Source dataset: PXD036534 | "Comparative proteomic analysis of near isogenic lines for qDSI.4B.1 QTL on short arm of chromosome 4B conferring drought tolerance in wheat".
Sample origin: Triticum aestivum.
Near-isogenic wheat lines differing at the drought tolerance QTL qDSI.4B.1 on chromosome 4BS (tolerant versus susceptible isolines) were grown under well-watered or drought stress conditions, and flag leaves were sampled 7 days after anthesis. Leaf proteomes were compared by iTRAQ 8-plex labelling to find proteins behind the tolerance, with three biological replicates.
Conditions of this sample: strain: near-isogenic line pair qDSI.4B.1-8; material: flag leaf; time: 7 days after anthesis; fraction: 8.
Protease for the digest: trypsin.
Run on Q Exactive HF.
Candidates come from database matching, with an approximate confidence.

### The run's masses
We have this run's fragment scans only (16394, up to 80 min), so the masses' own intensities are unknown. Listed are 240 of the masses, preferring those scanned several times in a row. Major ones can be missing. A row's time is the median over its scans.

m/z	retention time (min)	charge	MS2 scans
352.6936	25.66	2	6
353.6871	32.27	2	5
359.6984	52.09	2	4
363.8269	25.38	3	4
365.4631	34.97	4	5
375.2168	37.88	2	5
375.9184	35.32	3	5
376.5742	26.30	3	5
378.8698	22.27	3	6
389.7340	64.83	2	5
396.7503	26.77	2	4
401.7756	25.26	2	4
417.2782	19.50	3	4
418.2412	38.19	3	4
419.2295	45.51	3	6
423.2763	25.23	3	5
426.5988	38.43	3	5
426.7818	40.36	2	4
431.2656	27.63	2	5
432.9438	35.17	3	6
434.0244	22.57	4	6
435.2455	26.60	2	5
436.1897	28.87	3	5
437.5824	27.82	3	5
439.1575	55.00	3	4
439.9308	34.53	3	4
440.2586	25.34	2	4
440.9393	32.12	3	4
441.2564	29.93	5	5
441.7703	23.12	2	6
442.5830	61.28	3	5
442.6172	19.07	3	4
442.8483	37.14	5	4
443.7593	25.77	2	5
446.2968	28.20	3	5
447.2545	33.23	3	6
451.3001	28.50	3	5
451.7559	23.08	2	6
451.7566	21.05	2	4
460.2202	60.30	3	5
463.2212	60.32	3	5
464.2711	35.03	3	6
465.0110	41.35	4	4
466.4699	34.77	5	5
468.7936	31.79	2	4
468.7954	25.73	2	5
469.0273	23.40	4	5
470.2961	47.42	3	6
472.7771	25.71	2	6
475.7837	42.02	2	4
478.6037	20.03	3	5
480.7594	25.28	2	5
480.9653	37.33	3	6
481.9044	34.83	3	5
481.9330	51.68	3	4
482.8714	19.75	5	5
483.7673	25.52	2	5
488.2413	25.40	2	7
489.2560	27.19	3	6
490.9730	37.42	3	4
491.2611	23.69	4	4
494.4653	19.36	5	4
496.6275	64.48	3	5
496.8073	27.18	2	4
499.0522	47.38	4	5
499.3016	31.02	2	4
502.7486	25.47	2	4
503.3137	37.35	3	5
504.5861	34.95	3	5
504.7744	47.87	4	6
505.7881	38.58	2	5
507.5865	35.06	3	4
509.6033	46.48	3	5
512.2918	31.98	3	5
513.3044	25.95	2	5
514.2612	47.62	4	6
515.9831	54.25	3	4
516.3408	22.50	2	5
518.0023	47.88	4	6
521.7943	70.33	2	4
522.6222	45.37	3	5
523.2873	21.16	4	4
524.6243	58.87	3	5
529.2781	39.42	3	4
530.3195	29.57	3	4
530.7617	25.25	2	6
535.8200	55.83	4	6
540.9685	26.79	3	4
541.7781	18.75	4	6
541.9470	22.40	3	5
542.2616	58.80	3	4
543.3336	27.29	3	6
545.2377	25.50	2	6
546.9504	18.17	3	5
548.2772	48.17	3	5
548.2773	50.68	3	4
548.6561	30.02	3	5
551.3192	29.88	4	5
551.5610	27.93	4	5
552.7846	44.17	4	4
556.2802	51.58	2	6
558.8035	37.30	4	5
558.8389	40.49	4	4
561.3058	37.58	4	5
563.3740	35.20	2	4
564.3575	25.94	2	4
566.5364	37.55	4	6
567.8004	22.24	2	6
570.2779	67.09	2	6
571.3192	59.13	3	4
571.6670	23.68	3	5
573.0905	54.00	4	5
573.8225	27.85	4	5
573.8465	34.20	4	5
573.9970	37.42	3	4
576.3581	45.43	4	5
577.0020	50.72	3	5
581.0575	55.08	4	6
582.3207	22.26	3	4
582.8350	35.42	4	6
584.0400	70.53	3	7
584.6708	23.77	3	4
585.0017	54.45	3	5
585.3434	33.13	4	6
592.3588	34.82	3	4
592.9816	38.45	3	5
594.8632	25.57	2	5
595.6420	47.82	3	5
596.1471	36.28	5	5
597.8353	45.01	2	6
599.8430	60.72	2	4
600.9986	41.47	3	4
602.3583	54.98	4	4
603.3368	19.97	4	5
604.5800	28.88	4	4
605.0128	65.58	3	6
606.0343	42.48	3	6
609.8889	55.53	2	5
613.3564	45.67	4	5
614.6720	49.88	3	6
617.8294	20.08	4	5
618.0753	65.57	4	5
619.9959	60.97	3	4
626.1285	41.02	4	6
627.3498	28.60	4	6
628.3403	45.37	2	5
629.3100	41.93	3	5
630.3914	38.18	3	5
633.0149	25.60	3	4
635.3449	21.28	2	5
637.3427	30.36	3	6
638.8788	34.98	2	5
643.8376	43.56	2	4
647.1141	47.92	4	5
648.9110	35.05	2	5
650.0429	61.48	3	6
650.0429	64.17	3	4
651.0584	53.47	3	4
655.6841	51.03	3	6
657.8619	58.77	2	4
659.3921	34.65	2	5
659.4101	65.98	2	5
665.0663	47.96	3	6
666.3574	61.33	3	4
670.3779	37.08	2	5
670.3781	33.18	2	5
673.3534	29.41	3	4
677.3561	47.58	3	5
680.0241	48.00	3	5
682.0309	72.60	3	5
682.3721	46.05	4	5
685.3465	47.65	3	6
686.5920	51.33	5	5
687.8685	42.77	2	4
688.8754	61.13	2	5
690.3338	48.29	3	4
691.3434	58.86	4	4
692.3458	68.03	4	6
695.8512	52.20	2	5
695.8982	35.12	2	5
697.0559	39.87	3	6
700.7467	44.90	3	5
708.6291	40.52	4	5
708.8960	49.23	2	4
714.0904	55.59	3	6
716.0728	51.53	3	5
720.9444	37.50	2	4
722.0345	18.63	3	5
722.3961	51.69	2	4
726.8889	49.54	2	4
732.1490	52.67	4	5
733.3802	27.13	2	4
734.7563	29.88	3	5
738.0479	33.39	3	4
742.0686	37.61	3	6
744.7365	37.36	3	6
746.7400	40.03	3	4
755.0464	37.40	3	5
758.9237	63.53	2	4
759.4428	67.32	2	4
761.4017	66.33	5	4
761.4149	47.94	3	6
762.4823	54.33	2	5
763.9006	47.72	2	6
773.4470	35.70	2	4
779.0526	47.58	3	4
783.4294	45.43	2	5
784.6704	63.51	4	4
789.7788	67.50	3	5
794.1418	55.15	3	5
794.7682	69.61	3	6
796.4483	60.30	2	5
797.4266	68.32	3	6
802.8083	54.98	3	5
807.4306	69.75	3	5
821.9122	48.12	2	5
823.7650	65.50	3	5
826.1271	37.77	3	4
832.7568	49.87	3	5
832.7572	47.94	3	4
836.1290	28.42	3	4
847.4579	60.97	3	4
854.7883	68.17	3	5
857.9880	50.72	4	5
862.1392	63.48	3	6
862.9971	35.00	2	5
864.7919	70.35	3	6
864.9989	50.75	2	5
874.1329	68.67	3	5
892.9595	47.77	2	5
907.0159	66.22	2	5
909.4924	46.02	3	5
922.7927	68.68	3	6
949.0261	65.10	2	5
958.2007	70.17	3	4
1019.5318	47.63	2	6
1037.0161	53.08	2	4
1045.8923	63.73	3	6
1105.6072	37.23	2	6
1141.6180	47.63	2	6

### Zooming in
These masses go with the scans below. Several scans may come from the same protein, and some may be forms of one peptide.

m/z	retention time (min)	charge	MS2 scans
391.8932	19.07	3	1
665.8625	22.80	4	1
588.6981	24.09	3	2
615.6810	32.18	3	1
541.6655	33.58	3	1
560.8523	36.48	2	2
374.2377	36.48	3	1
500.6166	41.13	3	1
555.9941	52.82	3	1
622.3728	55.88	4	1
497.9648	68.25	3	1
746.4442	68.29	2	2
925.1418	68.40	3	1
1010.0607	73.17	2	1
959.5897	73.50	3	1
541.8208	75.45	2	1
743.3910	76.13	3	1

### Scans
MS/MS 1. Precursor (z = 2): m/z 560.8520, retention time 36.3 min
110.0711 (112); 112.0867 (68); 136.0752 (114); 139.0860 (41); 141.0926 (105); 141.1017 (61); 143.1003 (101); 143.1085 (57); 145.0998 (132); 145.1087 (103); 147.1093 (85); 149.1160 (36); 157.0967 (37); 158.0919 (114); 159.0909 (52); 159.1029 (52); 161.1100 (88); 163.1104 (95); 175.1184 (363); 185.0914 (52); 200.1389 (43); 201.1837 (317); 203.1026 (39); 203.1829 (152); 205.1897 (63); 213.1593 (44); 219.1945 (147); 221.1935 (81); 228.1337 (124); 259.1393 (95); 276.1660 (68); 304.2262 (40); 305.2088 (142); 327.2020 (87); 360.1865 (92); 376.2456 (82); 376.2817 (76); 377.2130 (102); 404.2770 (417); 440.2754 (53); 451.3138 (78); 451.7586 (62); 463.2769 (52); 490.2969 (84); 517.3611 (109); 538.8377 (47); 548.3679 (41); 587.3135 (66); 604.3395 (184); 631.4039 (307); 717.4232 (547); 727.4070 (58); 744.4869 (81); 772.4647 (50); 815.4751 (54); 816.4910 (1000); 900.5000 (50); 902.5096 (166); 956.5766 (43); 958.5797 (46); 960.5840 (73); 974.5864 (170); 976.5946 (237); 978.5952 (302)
Labelled peaks: y1 +R (175.1184); y2 +T (276.1660); y3 +T (377.2130); y4 +I (490.2969); y5 +N (604.3395); y6 +L (717.4232); b1 +[+304.2054]-V (404.2770); b2 +L (517.3611); b3 +N (631.4039); b4 +I (744.4869); y1-NH3 (158.0919); y2-NH3 (259.1393); y3-NH3 (360.1865); y5-NH3 (587.3135); a1 (376.2817); imm. R-NH3 (112.0867)
Call: [+304.2054]-VLNITTR
Confidence: tentative
Next best: [+304.2054]-VINLTTR [tentative]
Leucine and isoleucine cannot be told apart here.
From: Small ribosomal subunit protein uS10 (LOC123088168, A0A3B6TJK6)

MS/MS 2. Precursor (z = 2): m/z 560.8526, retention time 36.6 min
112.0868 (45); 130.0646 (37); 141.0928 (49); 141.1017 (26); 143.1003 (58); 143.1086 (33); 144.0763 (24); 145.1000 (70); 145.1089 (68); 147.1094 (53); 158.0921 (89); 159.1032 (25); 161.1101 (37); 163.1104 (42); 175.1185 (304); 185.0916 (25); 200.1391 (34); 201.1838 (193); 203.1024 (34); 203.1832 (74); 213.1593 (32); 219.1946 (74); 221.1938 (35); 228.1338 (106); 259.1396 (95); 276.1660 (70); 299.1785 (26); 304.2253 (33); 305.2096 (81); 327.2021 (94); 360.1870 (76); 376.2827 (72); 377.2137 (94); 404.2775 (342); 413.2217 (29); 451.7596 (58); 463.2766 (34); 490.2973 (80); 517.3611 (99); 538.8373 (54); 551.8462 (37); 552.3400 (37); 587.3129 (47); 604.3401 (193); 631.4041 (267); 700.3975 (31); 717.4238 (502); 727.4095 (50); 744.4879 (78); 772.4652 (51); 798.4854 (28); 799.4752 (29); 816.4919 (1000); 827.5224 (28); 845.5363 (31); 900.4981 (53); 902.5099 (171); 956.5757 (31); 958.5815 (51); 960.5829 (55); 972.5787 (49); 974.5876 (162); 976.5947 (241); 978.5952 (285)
Labelled peaks: y1 +R (175.1185); y2 +T (276.1660); y3 +T (377.2137); y4 +I (490.2973); y5 +N (604.3401); y6 +L (717.4238); b1 +[+304.2054]-V (404.2775); b2 +L (517.3611); b3 +N (631.4041); b4 +I (744.4879); b5 +T (845.5363); y1-NH3 (158.0921); y2-NH3 (259.1396); y3-NH3 (360.1870); y5-NH3 (587.3129); y6-NH3 (700.3975); b5-H2O (827.5224); a1 (376.2827); precursor-H2O 2+ (551.8462); precursor-NH3 2+ (552.3400); internal TT-H2O (185.0916); internal LN-CO (200.1391); internal TT (203.1024); internal LN (228.1338); imm. R-NH3 (112.0868); tag ion (305.2096)
Call: [+304.2054]-VLNITTR
Confidence: tentative
Next best: [+304.2054]-VINLTTR [tentative]
Leucine and isoleucine cannot be told apart here.
From: Small ribosomal subunit protein uS10 (LOC123088168, A0A3B6TJK6)

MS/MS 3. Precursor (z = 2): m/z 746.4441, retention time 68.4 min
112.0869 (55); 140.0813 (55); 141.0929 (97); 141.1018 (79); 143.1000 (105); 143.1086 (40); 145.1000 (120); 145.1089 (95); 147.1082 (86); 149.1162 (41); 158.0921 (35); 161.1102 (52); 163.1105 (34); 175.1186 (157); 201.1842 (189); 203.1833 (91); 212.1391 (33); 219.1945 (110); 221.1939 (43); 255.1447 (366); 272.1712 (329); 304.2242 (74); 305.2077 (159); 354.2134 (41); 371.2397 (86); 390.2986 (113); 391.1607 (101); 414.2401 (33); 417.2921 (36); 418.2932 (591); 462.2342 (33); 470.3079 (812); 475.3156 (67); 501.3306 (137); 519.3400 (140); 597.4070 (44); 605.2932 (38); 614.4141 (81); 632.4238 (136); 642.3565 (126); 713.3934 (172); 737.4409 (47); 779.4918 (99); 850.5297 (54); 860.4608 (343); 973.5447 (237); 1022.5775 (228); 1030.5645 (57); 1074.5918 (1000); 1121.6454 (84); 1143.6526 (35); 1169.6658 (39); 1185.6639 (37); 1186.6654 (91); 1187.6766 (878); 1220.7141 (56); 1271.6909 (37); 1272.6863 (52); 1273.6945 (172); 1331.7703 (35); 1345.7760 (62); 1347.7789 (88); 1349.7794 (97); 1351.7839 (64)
Labelled peaks: y1 +R (175.1186); y2 +P (272.1712); y3 +V (371.2397); y4 +V (470.3079); y6 +GD (642.3565); y7 +A (713.3934); y8 +F (860.4608); y9 +I (973.5447); y10 +T (1074.5918); b1 +[+304.2054]-I (418.2932); b2 +T (519.3400); b3 +I (632.4238); b4 +F (779.4918); b5 +A (850.5297); b7 +GD (1022.5775); b8 +V (1121.6454); b9 +V (1220.7141); y1-NH3 (158.0921); y2-NH3 (255.1447); y3-NH3 (354.2134); b2-H2O (501.3306); b3-H2O (614.4141); a1 (390.2986); precursor-H2O 2+ (737.4409); internal FAGD (391.1607); imm. R-NH3 (112.0869)
Call: [+304.2054]-ITIFAGDVVPR
Confidence: firm
Next best: none
From: Uncharacterized protein (CFC21_109907, A0A9R1NDE2)

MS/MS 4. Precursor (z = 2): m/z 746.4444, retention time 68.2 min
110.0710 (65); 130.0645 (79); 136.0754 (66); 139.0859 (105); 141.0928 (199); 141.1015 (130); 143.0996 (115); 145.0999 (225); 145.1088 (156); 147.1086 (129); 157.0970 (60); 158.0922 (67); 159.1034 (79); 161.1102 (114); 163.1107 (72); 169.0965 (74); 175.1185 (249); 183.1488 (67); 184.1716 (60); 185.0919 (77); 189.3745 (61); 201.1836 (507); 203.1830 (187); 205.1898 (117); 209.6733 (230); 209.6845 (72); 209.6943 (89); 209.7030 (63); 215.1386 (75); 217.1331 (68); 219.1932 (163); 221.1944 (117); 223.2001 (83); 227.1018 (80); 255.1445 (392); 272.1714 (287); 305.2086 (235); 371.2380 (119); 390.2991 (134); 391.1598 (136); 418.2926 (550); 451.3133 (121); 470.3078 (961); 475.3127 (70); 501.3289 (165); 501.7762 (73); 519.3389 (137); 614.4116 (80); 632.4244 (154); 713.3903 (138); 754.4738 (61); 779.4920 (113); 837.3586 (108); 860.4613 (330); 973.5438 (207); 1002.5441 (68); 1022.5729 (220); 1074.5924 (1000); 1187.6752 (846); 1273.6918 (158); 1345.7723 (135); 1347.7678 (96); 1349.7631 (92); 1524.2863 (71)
The same precursor as scan 3 and at about the same time. Recurring here: scan 3's y1, y2, y3, y4, y7, y8, y9 and y10.
Labelled peaks: y1 +R (175.1185); y2 +P (272.1714); y3 +V (371.2380); y4 +V (470.3078); y7 +AGD (713.3903); y8 +F (860.4613); y9 +I (973.5438); y10 +T (1074.5924); b1 +[+304.2054]-I (418.2926); b2 +T (519.3389); b3 +I (632.4244); b4 +F (779.4920); b7 +AGD (1022.5729); y1-NH3 (158.0922); y2-NH3 (255.1445); b2-H2O (501.3289); b3-H2O (614.4116); a1 (390.2991); internal TI (215.1386); internal FAGD (391.1598); tag ion (305.2086)
Call: [+304.2054]-ITIFAGDVVPR
Confidence: firm
Next best: none
From: Uncharacterized protein (CFC21_109907, A0A9R1NDE2)

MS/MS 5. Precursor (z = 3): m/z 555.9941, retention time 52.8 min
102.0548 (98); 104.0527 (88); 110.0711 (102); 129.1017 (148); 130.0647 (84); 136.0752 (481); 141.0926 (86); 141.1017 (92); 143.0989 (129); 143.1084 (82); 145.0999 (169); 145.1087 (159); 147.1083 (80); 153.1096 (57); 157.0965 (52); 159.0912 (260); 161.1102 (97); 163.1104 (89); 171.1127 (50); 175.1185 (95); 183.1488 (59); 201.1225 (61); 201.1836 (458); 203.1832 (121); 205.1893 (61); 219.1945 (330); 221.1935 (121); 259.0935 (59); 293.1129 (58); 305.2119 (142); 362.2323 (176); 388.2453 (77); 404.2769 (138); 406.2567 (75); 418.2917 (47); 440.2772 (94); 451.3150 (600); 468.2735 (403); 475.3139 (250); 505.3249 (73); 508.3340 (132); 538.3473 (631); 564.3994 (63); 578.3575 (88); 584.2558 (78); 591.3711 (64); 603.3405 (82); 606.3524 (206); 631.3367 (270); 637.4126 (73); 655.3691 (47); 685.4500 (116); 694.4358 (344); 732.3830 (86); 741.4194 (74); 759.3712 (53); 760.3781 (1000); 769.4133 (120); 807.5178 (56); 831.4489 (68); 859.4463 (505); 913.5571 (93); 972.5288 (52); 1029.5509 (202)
Labelled peaks: y1 +K[+304.2054] (451.3150); y2 +S (538.3473); y3 +V (637.4126); y4 +G (694.4358); y5 +L (807.5178); b1 +[+304.2054]-Y (468.2735); b2 +Y (631.3367); b3 +E (760.3781); b4 +V (859.4463); b5 +L (972.5288); b6 +G (1029.5509); a1 (440.2772); a2 (603.3405); a3 (732.3830); a4 (831.4489); internal GV-CO (129.1017); internal GV (157.0965); internal LG (171.1127); internal YE (293.1129); imm. E (102.0548); imm. Y (136.0752); tag ion (305.2119)
Call: [+304.2054]-YYEVLGVSK[+304.2054]
Confidence: firm
Next best: none
From: Uncharacterized protein (CFC21_088637, A0A9R1IK08)

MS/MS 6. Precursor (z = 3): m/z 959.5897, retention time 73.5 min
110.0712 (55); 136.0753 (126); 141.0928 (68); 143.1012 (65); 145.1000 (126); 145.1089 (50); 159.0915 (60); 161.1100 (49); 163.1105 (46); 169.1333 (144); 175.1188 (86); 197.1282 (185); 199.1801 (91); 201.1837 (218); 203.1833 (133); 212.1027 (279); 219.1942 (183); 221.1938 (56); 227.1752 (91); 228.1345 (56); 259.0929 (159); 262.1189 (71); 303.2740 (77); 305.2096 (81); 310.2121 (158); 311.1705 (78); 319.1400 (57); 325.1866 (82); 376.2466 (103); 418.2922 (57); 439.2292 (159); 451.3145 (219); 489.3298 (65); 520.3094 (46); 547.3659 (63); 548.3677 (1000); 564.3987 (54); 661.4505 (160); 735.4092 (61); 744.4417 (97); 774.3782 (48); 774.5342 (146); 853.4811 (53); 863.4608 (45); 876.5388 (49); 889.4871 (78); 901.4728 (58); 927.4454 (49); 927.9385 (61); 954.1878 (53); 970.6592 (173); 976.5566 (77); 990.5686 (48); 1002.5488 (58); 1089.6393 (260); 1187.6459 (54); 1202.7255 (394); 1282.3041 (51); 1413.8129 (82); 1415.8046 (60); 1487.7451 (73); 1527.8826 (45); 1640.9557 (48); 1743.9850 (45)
Labelled peaks: nothing assigned
Call: no reliable match

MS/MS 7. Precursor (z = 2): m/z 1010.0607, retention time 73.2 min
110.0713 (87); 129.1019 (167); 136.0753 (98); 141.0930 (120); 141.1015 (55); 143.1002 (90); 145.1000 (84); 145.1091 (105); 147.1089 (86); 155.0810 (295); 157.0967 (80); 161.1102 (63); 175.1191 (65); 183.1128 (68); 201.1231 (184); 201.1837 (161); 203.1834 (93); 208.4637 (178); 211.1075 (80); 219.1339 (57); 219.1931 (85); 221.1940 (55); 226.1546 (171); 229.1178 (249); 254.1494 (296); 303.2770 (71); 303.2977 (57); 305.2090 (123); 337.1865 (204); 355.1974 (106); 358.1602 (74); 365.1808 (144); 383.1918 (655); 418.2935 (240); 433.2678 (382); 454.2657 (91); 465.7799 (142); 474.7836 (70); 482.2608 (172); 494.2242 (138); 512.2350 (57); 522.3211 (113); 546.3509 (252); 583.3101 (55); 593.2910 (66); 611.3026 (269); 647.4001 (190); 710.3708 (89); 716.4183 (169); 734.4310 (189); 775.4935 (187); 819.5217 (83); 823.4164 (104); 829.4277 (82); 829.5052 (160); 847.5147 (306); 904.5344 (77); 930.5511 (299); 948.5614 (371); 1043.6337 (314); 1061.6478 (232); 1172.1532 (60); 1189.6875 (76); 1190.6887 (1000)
Labelled peaks: y2 +VT (219.1339); y8 (829.4277); b1 +[+304.2054]-Q (433.2678); b2 +I (546.3509); b3 +T (647.4001); b4 +S (734.4310); b5 +I (847.5147); b6 +T (948.5614); b7 +I (1061.6478); b8 +E (1190.6887); y2-H2O (201.1231); b4-H2O (716.4183); b5-H2O (829.5052); b6-H2O (930.5511); b7-H2O (1043.6337); a5 (819.5217); internal PGV (254.1494); internal EVE (358.1602); internal EPGV (383.1918); internal PGVEV (482.2608); internal PGVEVE (611.3026); tag ion (305.2090)
Call: [+304.2054]-QITSITIEPGVEVEVT
Confidence: firm
Next best: none
From: Small ribosomal subunit protein uS10 (LOC123088168, A0A3B6TJK6)

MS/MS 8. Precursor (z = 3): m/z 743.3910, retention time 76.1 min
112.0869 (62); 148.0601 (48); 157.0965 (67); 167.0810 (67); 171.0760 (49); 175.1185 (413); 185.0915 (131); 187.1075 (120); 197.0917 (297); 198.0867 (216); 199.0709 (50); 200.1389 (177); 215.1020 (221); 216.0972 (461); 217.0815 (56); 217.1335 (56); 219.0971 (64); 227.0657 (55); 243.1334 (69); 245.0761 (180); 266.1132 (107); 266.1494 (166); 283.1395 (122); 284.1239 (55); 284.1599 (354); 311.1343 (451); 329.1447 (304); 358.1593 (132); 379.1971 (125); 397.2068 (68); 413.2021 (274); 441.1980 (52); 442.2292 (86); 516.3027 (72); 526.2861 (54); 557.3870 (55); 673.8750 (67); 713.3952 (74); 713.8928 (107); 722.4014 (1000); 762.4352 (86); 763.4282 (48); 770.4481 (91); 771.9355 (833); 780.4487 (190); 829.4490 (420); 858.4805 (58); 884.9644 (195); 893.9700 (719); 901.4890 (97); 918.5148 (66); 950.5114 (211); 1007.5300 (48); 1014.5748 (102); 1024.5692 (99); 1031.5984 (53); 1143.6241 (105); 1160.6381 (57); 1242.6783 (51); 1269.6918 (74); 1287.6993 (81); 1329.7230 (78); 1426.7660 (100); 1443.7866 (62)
Labelled peaks: y1 +R (175.1185); y4 +LLR (557.3870); y7 +MTE (918.5148); y8 +L (1031.5984); y8 2+ (516.3027); y9 +E (1160.6381); y11 2+ +SV (673.8750); y12 +P (1443.7866); y12 2+ (722.4014); y13 2+ +V (771.9355); y14 2+ +D (829.4490); y15 2+ +E (893.9700); y16 2+ +I (950.5114); y17 2+ +N (1007.5300); b2 +[+42.0106]-AT (215.1020); b3 +N (329.1447); b4 +I (442.2292); y6-NH3 (770.4481); y7-NH3 (901.4890); y8-NH3 (1014.5748); y9-NH3 (1143.6241); y10-NH3 (1242.6783); y11-NH3 (1329.7230); y12-NH3 (1426.7660); y12-H2O 2+ (713.3952); y12-NH3 2+ (713.8928); y13-NH3 2+ (763.4282); y15-H2O 2+ (884.9644); b2-H2O (197.0917); b3-H2O (311.1343); a2 (187.1075); internal PS-CO (157.0965); internal PS-H2O (167.0810); internal PS (185.0915); internal TN-H2O (198.0867); internal TN (216.0972); internal ED-CO (217.0815); internal ED-H2O (227.0657); internal IE (243.1334); internal ED (245.0761); internal VPS-H2O (266.1494); internal VPS (284.1599); internal IED (358.1593); internal PSVE (413.2021); internal EDVP (441.1980); internal PSVEL (526.2861); imm. R-NH3 (112.0869)
Call: [+42.0106]-ATNIEDVPSVELMTELLRR
Confidence: firm
Next best: none
From: adenylate kinase (CFC21_064986, A0A9R1H3N3)

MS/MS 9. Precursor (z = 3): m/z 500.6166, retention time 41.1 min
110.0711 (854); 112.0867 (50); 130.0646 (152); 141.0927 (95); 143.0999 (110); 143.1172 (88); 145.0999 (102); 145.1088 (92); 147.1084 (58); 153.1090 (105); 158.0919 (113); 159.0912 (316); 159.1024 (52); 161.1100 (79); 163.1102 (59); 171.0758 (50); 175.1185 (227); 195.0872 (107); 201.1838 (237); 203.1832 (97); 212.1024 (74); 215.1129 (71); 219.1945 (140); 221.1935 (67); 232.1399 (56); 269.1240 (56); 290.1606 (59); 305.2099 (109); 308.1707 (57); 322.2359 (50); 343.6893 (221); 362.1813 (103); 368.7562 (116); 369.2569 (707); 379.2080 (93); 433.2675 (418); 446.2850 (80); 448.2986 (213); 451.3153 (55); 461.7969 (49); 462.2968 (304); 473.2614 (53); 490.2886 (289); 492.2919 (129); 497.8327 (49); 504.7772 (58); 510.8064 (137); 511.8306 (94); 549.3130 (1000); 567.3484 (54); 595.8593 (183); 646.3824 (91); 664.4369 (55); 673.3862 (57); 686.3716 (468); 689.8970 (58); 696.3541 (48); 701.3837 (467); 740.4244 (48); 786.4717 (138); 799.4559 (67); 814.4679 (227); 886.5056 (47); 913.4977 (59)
Labelled peaks: y1 +R (175.1185); y2 +G (232.1399); y3 +F (379.2080); y4 +L (492.2919); y5 +G (549.3130); y6 +H (686.3716); y6 2+ (343.6893); y7 +L (799.4559); y8 +N (913.4977); b1 +[+304.2054]-Q (433.2675); b2 +G (490.2886); b4 +PN (701.3837); b5 +L (814.4679); b7 2+ +HG (504.7772); y1-NH3 (158.0919); y2-NH3 (215.1129); y3-NH3 (362.1813); b2-NH3 (473.2614); a2 (462.2968); a5 (786.4717); internal HG (195.0872); internal PN (212.1024); internal GPN (269.1240); internal LHG (308.1707); imm. H (110.0711); imm. R-NH3 (112.0867); tag ion (305.2099)
Call: [+304.2054]-QGPNLHGLFGR
Confidence: firm
Next best: none
From: Cytochrome c (P00068)

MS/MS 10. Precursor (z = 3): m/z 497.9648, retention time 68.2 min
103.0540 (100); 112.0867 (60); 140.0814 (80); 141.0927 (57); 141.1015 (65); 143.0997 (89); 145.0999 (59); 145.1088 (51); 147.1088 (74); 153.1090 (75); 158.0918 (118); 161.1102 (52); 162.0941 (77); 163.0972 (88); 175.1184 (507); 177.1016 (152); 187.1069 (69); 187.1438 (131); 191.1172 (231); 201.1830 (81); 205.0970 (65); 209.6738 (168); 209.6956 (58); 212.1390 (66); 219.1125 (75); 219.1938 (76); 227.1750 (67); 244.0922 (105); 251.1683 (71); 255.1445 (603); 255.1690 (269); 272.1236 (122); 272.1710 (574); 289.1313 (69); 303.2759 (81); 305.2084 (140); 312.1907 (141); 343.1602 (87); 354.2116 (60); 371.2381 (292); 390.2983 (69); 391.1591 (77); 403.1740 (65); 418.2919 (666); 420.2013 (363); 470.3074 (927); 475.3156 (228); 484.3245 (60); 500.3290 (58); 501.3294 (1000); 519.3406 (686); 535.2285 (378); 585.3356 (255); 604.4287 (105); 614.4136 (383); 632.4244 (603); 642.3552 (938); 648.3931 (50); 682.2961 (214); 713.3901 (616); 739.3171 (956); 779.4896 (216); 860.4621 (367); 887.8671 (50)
The same neutral mass as scan 3, at another charge and at about the same time. The peaks in common include scan 3's b4, y1, y2, y3, y4, y6, y7 and y8.
Labelled peaks: y1 +R (175.1184); y2 +P (272.1710); y3 +V (371.2381); y4 +V (470.3074); y5 +D (585.3356); y6 +G (642.3552); y7 +A (713.3901); y8 +F (860.4621); b1 +[+304.2054]-I (418.2919); b2 +T (519.3406); b3 +I (632.4244); b4 +F (779.4896); y1-NH3 (158.0918); y2-NH3 (255.1445); y3-NH3 (354.2116); b2-H2O (501.3294); b3-H2O (614.4136); a1 (390.2983); a3 (604.4287); internal FA-CO (191.1172); internal FA (219.1125); internal AGD (244.0922); internal GDV (272.1236); internal AGDV (343.1602); internal FAGD (391.1591); imm. R-NH3 (112.0867)
Call: [+304.2054]-ITIFAGDVVPR
Confidence: firm
Next best: none
From: Uncharacterized protein (CFC21_109907, A0A9R1NDE2)

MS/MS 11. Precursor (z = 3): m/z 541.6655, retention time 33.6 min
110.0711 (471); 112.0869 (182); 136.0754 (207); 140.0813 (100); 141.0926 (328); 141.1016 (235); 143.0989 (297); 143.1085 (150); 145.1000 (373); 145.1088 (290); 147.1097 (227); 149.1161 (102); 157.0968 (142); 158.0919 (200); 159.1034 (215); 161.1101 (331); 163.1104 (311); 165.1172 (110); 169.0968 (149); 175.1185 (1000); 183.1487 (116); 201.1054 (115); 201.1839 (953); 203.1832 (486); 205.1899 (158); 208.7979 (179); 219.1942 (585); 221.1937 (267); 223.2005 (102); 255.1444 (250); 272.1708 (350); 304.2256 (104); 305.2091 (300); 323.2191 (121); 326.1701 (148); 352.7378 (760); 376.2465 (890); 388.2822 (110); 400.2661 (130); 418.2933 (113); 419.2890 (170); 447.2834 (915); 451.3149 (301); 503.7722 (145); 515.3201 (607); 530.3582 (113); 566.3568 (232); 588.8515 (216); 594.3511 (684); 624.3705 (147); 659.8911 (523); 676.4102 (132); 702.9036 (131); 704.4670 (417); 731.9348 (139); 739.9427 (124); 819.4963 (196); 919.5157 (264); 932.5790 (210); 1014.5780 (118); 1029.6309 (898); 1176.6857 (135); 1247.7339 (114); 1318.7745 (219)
Labelled peaks: y1 +R (175.1185); y2 +P (272.1708); y3 +K[+304.2054] (704.4670); y3 2+ (352.7378); y4 +D (819.4963); y5 +L (932.5790); y6 +P (1029.6309); y6 2+ (515.3201); y7 +F (1176.6857); y7 2+ (588.8515); y8 +A (1247.7339); y8 2+ (624.3705); b1 +[+304.2054]-A (376.2465); b2 +A (447.2834); b3 +F (594.3511); b6 +PLD (919.5157); b7 2+ +K[+304.2054] (676.4102); y1-NH3 (158.0919); y2-NH3 (255.1444); a2 (419.2890); a3 (566.3568); internal PLD (326.1701); internal K[+304.2054]P (530.3582); imm. R-NH3 (112.0869); tag ion (305.2091)
Call: [+304.2054]-AAFPLDK[+304.2054]PR
Confidence: firm
Next best: none
From: Nudix hydrolase domain-containing protein (LOC123139037, A0A3B6PS82)

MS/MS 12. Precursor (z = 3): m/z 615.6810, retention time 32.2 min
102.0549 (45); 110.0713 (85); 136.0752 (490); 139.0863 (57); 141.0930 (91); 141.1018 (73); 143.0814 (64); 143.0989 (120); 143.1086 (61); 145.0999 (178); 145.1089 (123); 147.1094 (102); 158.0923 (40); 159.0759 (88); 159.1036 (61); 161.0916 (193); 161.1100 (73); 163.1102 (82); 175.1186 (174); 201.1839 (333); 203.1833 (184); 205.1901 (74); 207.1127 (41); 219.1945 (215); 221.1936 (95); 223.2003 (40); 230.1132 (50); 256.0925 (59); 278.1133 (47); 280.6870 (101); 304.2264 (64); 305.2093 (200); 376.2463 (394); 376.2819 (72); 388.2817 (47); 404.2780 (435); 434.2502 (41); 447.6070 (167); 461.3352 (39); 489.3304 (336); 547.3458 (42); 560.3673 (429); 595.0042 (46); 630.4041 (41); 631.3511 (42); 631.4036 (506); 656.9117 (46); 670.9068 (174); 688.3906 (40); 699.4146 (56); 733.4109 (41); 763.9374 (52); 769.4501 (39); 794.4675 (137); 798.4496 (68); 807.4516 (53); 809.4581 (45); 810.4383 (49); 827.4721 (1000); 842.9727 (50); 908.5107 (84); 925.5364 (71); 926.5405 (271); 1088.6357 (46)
Labelled peaks: y2 +AA (161.0916); b1 +[+304.2054]-A (376.2463); b2 +I (489.3304); b3 +A (560.3673); b4 +A (631.4036); b5 +Y (794.4675); b6 +N (908.5107); b7 2+ +K[+304.2054] (670.9068); b8 2+ +G (699.4146); b9 2+ +E (763.9374); b10 2+ +S (807.4516); b11 2+ +A (842.9727); y2-H2O (143.0814); b10-H2O 2+ (798.4496); a2 (461.3352); internal SAA (230.1132); internal NK[+304.2054]GE (733.4109); imm. E (102.0549); imm. Y (136.0752); tag ion (305.2093)
Call: [+304.2054]-AIAAYNK[+304.2054]GESAAA
Confidence: firm
Next best: none
From: HMG1/2-like protein (P40621)

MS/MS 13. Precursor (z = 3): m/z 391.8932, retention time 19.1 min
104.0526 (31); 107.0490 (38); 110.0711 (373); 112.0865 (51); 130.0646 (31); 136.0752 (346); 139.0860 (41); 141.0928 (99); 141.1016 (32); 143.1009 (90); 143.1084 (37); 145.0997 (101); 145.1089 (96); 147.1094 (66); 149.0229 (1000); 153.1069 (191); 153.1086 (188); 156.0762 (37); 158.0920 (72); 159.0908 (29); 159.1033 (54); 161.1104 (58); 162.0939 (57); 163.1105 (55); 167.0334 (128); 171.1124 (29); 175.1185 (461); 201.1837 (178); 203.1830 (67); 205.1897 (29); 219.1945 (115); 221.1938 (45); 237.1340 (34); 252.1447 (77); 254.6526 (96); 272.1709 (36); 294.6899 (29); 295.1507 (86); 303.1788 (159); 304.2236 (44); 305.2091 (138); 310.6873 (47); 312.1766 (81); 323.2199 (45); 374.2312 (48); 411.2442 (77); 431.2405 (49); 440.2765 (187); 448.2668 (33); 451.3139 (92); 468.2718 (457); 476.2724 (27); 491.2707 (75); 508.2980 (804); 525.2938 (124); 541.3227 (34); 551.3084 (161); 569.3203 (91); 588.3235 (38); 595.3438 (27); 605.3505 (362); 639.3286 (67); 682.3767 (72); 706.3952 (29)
Labelled peaks: y1 +R (175.1185); y2 +H (312.1766); y3 +V (411.2442); y4 +P (508.2980); y4 2+ (254.6526); y5 +P (605.3505); y5 2+ (303.1788); y6 +T (706.3952); b1 +[+304.2054]-Y (468.2718); b2 +T (569.3203); y1-NH3 (158.0920); y2-NH3 (295.1507); y4-NH3 (491.2707); y5-NH3 (588.3235); b2-H2O (551.3084); a1 (440.2765); a2 (541.3227); internal VH (237.1340); internal PPVH (431.2405); imm. H (110.0711); imm. R-NH3 (112.0865); imm. Y (136.0752); tag ion (305.2091)
Call: [+304.2054]-YTPPVHR
Confidence: firm
Next best: none
From: Uncharacterized protein (LOC123137435, A0A3B6PLV2)

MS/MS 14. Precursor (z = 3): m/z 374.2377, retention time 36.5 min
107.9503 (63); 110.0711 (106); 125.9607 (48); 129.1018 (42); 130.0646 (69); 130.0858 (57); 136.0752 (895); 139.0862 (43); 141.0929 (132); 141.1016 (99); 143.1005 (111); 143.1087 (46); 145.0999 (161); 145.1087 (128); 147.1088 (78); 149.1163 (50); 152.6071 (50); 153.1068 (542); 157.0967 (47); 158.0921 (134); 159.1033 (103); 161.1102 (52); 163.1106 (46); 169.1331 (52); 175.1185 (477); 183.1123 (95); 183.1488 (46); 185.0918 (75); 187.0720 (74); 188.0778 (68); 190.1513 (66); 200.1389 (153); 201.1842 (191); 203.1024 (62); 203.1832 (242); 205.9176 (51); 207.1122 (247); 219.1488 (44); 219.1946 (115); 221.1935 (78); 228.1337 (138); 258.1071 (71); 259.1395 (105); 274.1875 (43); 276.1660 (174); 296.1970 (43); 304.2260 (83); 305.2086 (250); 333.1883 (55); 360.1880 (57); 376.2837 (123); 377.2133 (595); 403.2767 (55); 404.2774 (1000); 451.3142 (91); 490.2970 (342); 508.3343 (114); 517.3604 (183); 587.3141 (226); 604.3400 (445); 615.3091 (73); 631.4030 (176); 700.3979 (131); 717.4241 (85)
Labelled peaks: y1 +R (175.1185); y2 +T (276.1660); y3 +T (377.2133); y4 +I (490.2970); y5 +N (604.3400); y6 +L (717.4241); b1 +[+304.2054]-V (404.2774); b2 +L (517.3604); b3 +N (631.4030); y1-NH3 (158.0921); y2-NH3 (259.1395); y3-NH3 (360.1880); y5-NH3 (587.3141); y6-NH3 (700.3979); a1 (376.2837); internal TT-H2O (185.0918); internal LN-CO (200.1389); internal TT (203.1024); internal LN (228.1337)
Call: [+304.2054]-VLNITTR
Confidence: tentative
Next best: [+304.2054]-VINLTTR [tentative]
Leucine and isoleucine cannot be told apart here.
From: Small ribosomal subunit protein uS10 (LOC123088168, A0A3B6TJK6)

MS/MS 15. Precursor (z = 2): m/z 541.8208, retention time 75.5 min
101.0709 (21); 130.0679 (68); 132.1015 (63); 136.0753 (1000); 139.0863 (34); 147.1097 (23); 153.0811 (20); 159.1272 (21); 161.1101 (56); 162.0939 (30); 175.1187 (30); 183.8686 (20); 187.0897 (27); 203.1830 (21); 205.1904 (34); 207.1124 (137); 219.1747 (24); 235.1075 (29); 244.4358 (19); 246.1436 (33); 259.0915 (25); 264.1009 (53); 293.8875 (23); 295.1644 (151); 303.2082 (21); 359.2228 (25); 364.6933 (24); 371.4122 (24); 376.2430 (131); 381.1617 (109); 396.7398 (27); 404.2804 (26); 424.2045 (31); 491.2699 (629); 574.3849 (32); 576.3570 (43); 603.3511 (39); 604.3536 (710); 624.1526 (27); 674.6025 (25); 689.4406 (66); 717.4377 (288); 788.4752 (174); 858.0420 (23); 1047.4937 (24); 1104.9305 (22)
Labelled peaks: y1 +L (132.1015); y2 +Y (295.1644); b1 +[+304.2054]-A (376.2430); b2 +D (491.2699); b3 +L (604.3536); b4 +I (717.4377); b5 +A (788.4752); a3 (576.3570); a4 (689.4406); internal AY-CO (207.1124); internal AY (235.1075); imm. Y (136.0753)
Call: [+304.2054]-ADLIAYL
Confidence: firm
Next best: none
From: Cytochrome c (P00068)

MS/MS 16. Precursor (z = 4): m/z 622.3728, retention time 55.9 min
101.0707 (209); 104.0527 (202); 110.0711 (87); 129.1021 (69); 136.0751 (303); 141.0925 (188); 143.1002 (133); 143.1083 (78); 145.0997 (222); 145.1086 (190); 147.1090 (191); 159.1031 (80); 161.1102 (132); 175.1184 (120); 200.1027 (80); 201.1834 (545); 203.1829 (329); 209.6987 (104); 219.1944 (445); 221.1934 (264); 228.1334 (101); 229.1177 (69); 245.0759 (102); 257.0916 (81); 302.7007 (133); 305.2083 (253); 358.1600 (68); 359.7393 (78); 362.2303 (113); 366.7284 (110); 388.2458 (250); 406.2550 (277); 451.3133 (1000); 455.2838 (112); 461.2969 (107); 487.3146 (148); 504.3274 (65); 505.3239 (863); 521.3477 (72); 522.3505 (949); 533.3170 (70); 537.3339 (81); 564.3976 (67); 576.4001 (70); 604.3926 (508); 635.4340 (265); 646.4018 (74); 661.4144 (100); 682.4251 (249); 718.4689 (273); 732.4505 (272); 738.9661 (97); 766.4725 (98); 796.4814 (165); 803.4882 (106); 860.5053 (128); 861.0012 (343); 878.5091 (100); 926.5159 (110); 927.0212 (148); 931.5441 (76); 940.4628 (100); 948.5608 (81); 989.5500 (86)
Labelled peaks: y1 +K[+304.2054] (451.3133); y2 +A (522.3505); y3 +L (635.4340); y4 +M (766.4725); b1 +[+304.2054]-T (406.2550); b2 +V (505.3239); b3 +V (604.3926); b4 +Q (732.4505); b5 +A (803.4882); b6 +Q (931.5441); b7 2+ +K[+304.2054] (682.4251); b8 2+ +L (738.9661); b9 2+ +D (796.4814); b10 2+ +E (861.0012); b11 2+ +M (926.5159); b2-H2O (487.3146); a3 (576.4001); internal QA (200.1027); internal VQ (228.1334); internal LD (229.1177); internal DE (245.0759); internal LDE (358.1600); internal K[+304.2054]LD (661.4144); imm. Q (101.0707); imm. M (104.0527); tag ion (305.2083); b11 2+ iso1 (927.0212)
Call: [+304.2054]-TVVQAQK[+304.2054]LDEMLAK[+304.2054]
Confidence: firm
Next best: none
From: adenylate kinase (CFC21_064986, A0A9R1H3N3)

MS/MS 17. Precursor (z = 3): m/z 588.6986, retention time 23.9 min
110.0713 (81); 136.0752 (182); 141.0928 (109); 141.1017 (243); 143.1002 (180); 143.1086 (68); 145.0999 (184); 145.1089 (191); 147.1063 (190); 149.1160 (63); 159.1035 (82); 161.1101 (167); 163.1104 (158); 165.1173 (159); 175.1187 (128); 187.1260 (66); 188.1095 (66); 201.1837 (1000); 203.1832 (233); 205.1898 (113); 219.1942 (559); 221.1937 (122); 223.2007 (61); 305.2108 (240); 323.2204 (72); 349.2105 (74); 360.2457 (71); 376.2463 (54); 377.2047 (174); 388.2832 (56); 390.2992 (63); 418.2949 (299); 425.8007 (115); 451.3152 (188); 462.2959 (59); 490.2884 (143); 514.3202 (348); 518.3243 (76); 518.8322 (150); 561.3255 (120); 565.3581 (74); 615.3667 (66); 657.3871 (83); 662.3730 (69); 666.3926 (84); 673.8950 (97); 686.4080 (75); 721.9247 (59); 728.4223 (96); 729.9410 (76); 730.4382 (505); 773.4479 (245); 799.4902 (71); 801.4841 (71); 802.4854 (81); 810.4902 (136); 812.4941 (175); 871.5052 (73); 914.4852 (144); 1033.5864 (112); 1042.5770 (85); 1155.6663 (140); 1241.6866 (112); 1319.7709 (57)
Labelled peaks: y1 +K[+304.2054] (451.3152); y2 +N (565.3581); y3 +Y (728.4223); y5 +GE (914.4852); y6 2+ +K[+304.2054] (673.8950); b1 +[+304.2054]-L (418.2949); b2 2+ +K[+304.2054] (425.8007); b4 2+ +GE (518.8322); b6 2+ +YN (657.3871); a1 (390.2992); imm. Y (136.0752); tag ion (305.2108)
Call: [+304.2054]-LK[+304.2054]GEYNK[+304.2054]
Confidence: firm
Next best: none
From: HMG1/2-like protein (P40621)

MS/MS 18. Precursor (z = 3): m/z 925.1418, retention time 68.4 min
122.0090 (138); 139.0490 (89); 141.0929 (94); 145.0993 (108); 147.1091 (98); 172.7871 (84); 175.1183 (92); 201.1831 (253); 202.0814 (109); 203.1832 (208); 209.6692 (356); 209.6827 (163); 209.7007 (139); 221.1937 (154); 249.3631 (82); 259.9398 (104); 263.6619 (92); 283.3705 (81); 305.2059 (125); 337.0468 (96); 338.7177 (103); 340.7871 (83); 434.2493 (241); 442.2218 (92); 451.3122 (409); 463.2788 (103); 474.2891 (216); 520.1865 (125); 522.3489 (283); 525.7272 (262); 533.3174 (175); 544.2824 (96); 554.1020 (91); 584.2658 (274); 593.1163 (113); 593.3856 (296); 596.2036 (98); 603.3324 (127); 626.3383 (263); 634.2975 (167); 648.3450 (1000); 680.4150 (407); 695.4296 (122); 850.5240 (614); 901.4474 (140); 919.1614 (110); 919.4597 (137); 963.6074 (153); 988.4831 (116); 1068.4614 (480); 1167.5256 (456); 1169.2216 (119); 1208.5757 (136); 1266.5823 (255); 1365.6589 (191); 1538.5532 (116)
Labelled peaks: y1 +K[+304.2054] (451.3122); y2 +A (522.3489); y3 +A (593.3856); y4 +S (680.4150); y6 +GL (850.5240); y7 +I (963.6074); b1 +[+304.2054]-E (434.2493); b2 +V (533.3174); b3 +D (648.3450); b6 +PSS (919.4597); b7 +C[+45.9877] (1068.4614); b8 +V (1167.5256); b9 +V (1266.5823); b10 +V (1365.6589); b6-H2O (901.4474); internal SN (202.0814); internal PSSC[+45.9877]V (520.1865)
Call: [+304.2054]-EVDPSSC[+45.9877]VVVEDSNIGLSAAK[+304.2054]
Confidence: firm
Next best: none
From: Uncharacterized protein (CFC21_109907, A0A9R1NDE2)

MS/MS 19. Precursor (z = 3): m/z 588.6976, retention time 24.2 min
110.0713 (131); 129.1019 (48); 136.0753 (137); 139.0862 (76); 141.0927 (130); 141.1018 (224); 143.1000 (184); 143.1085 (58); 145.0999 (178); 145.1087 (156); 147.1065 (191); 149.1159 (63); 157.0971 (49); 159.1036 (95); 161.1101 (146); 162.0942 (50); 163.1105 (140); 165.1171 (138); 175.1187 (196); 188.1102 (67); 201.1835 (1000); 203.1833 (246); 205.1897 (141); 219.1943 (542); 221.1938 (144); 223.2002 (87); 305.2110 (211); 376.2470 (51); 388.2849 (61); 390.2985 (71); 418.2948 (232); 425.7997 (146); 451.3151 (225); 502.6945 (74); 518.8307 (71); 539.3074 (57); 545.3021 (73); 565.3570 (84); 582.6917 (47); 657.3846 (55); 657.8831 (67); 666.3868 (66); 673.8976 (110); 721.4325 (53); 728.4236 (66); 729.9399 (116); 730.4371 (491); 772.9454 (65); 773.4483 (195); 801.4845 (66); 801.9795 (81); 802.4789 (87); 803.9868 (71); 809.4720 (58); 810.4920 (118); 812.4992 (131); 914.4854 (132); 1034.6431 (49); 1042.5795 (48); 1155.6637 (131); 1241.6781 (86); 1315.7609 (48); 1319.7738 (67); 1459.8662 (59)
The same precursor as scan 17 and at about the same time. Shared peaks include that scan's b2 2+, b4 2+, b6 2+, y1, y2, y3, y5 and y6 2+.
Labelled peaks: y1 +K[+304.2054] (451.3151); y2 +N (565.3570); y3 +Y (728.4236); y5 +GE (914.4854); y6 2+ +K[+304.2054] (673.8976); b1 +[+304.2054]-L (418.2948); b2 2+ +K[+304.2054] (425.7997); b4 2+ +GE (518.8307); b6 2+ +YN (657.3846); a1 (390.2985); precursor-H2O 3+ (582.6917); imm. Y (136.0753); tag ion (305.2110); b6 2+ iso1 (657.8831)
Call: [+304.2054]-LK[+304.2054]GEYNK[+304.2054]
Confidence: firm
Next best: none
From: HMG1/2-like protein (P40621)

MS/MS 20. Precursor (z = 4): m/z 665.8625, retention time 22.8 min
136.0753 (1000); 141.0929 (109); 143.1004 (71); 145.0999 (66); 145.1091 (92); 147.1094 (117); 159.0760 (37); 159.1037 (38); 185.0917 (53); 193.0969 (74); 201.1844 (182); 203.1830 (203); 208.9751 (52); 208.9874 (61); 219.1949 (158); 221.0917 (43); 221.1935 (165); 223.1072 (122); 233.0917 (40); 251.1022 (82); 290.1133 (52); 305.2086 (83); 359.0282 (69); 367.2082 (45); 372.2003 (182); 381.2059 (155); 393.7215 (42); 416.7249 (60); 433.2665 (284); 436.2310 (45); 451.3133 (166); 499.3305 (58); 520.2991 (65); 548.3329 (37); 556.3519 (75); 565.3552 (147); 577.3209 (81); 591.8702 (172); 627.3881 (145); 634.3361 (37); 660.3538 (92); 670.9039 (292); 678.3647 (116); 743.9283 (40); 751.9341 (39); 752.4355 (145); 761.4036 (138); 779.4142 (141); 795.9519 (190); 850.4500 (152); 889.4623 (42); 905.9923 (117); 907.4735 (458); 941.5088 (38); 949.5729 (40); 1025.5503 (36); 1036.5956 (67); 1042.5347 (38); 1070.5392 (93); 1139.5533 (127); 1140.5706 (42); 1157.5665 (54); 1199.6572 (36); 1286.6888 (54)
Labelled peaks: y1 +K[+304.2054] (451.3133); y2 +N (565.3552); y3 2+ +K[+304.2054] (499.3305); y4 2+ +N (556.3519); y5 2+ +A (591.8702); y6 2+ +A (627.3881); y7 2+ +S (670.9039); y8 2+ +Y (752.4355); y9 2+ +S (795.9519); y11 2+ +GY (905.9923); y12 2+ +A (941.5088); b1 +[+304.2054]-Q (433.2665); b2 +S (520.2991); b3 +G (577.3209); b4 +T (678.3647); b5 +T (779.4142); b6 +A (850.4500); b7 +G (907.4735); b8 +Y (1070.5392); b9 +S (1157.5665); y2-NH3 (548.3329); y8-NH3 2+ (743.9283); b4-H2O (660.3538); b5-H2O (761.4036); b7-H2O (889.4623); b9-H2O (1139.5533); a8 (1042.5347); internal GT (159.0760); internal GY-CO (193.0969); internal GY (221.0917); internal YS-CO (223.1072); internal YS-H2O (233.0917); internal YS (251.1022); imm. Y (136.0753); tag ion (305.2086)
Call: [+304.2054]-QSGTTAGYSYSAANK[+304.2054]NK[+304.2054]
Confidence: firm
Next best: none
From: Cytochrome c (P00068)

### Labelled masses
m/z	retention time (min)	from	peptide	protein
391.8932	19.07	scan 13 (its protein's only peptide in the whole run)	[+304.2054]-YTPPVHR	Uncharacterized protein (A0A3B6PLV2) (rests on one peptide)
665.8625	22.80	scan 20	[+304.2054]-QSGTTAGYSYSAANK[+304.2054]NK[+304.2054]	Cytochrome c (P00068)
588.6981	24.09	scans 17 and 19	[+304.2054]-LK[+304.2054]GEYNK[+304.2054]	HMG1/2-like protein (P40621)
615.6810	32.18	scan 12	[+304.2054]-AIAAYNK[+304.2054]GESAAA	HMG1/2-like protein (P40621)
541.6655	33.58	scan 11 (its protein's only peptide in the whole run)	[+304.2054]-AAFPLDK[+304.2054]PR	Nudix hydrolase domain-containing protein (A0A3B6PS82) (rests on one peptide)
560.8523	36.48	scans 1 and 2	[+304.2054]-VLNITTR (I or L uncertain)	Small ribosomal subunit protein uS10 (A0A3B6TJK6)
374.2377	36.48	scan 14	[+304.2054]-VLNITTR (I or L uncertain)	Small ribosomal subunit protein uS10 (A0A3B6TJK6)
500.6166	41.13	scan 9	[+304.2054]-QGPNLHGLFGR	Cytochrome c (P00068)
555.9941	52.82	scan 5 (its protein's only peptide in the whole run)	[+304.2054]-YYEVLGVSK[+304.2054]	Uncharacterized protein (A0A9R1IK08) (rests on one peptide)
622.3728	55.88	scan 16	[+304.2054]-TVVQAQK[+304.2054]LDEMLAK[+304.2054]	adenylate kinase (A0A9R1H3N3)
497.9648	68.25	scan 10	[+304.2054]-ITIFAGDVVPR	Uncharacterized protein (A0A9R1NDE2)
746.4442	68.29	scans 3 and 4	[+304.2054]-ITIFAGDVVPR	Uncharacterized protein (A0A9R1NDE2)
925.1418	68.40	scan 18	[+304.2054]-EVDPSSC[+45.9877]VVVEDSNIGLSAAK[+304.2054]	Uncharacterized protein (A0A9R1NDE2)
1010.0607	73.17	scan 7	[+304.2054]-QITSITIEPGVEVEVT	Small ribosomal subunit protein uS10 (A0A3B6TJK6)
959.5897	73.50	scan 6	no label	-
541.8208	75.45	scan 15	[+304.2054]-ADLIAYL	Cytochrome c (P00068)
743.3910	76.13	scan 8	[+42.0106]-ATNIEDVPSVELMTELLRR	adenylate kinase (A0A9R1H3N3)

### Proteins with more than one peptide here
- Scans 1, 2, 7 and 14: 2 peptides of Small ribosomal subunit protein uS10 (LOC123088168, A0A3B6TJK6). These scans cover residues 96-102 and 136-151 of its 155 residues.
- Scans 3, 4, 10 and 18: 2 peptides of Uncharacterized protein (CFC21_109907, A0A9R1NDE2). These scans cover residues 222-232 and 248-268 of its 320 residues.
- Scans 8 and 16: 2 peptides of adenylate kinase (CFC21_064986, A0A9R1H3N3). These scans cover residues 2-20 and 117-130 of its 241 residues.
- Scans 9, 15 and 20: 3 peptides of Cytochrome c (P00068). These scans cover residues 36-63 and 100-106 of its 112 residues.
- Scans 12, 17 and 19: 2 peptides of HMG1/2-like protein (P40621). These scans cover residues 99-118 of its 161 residues.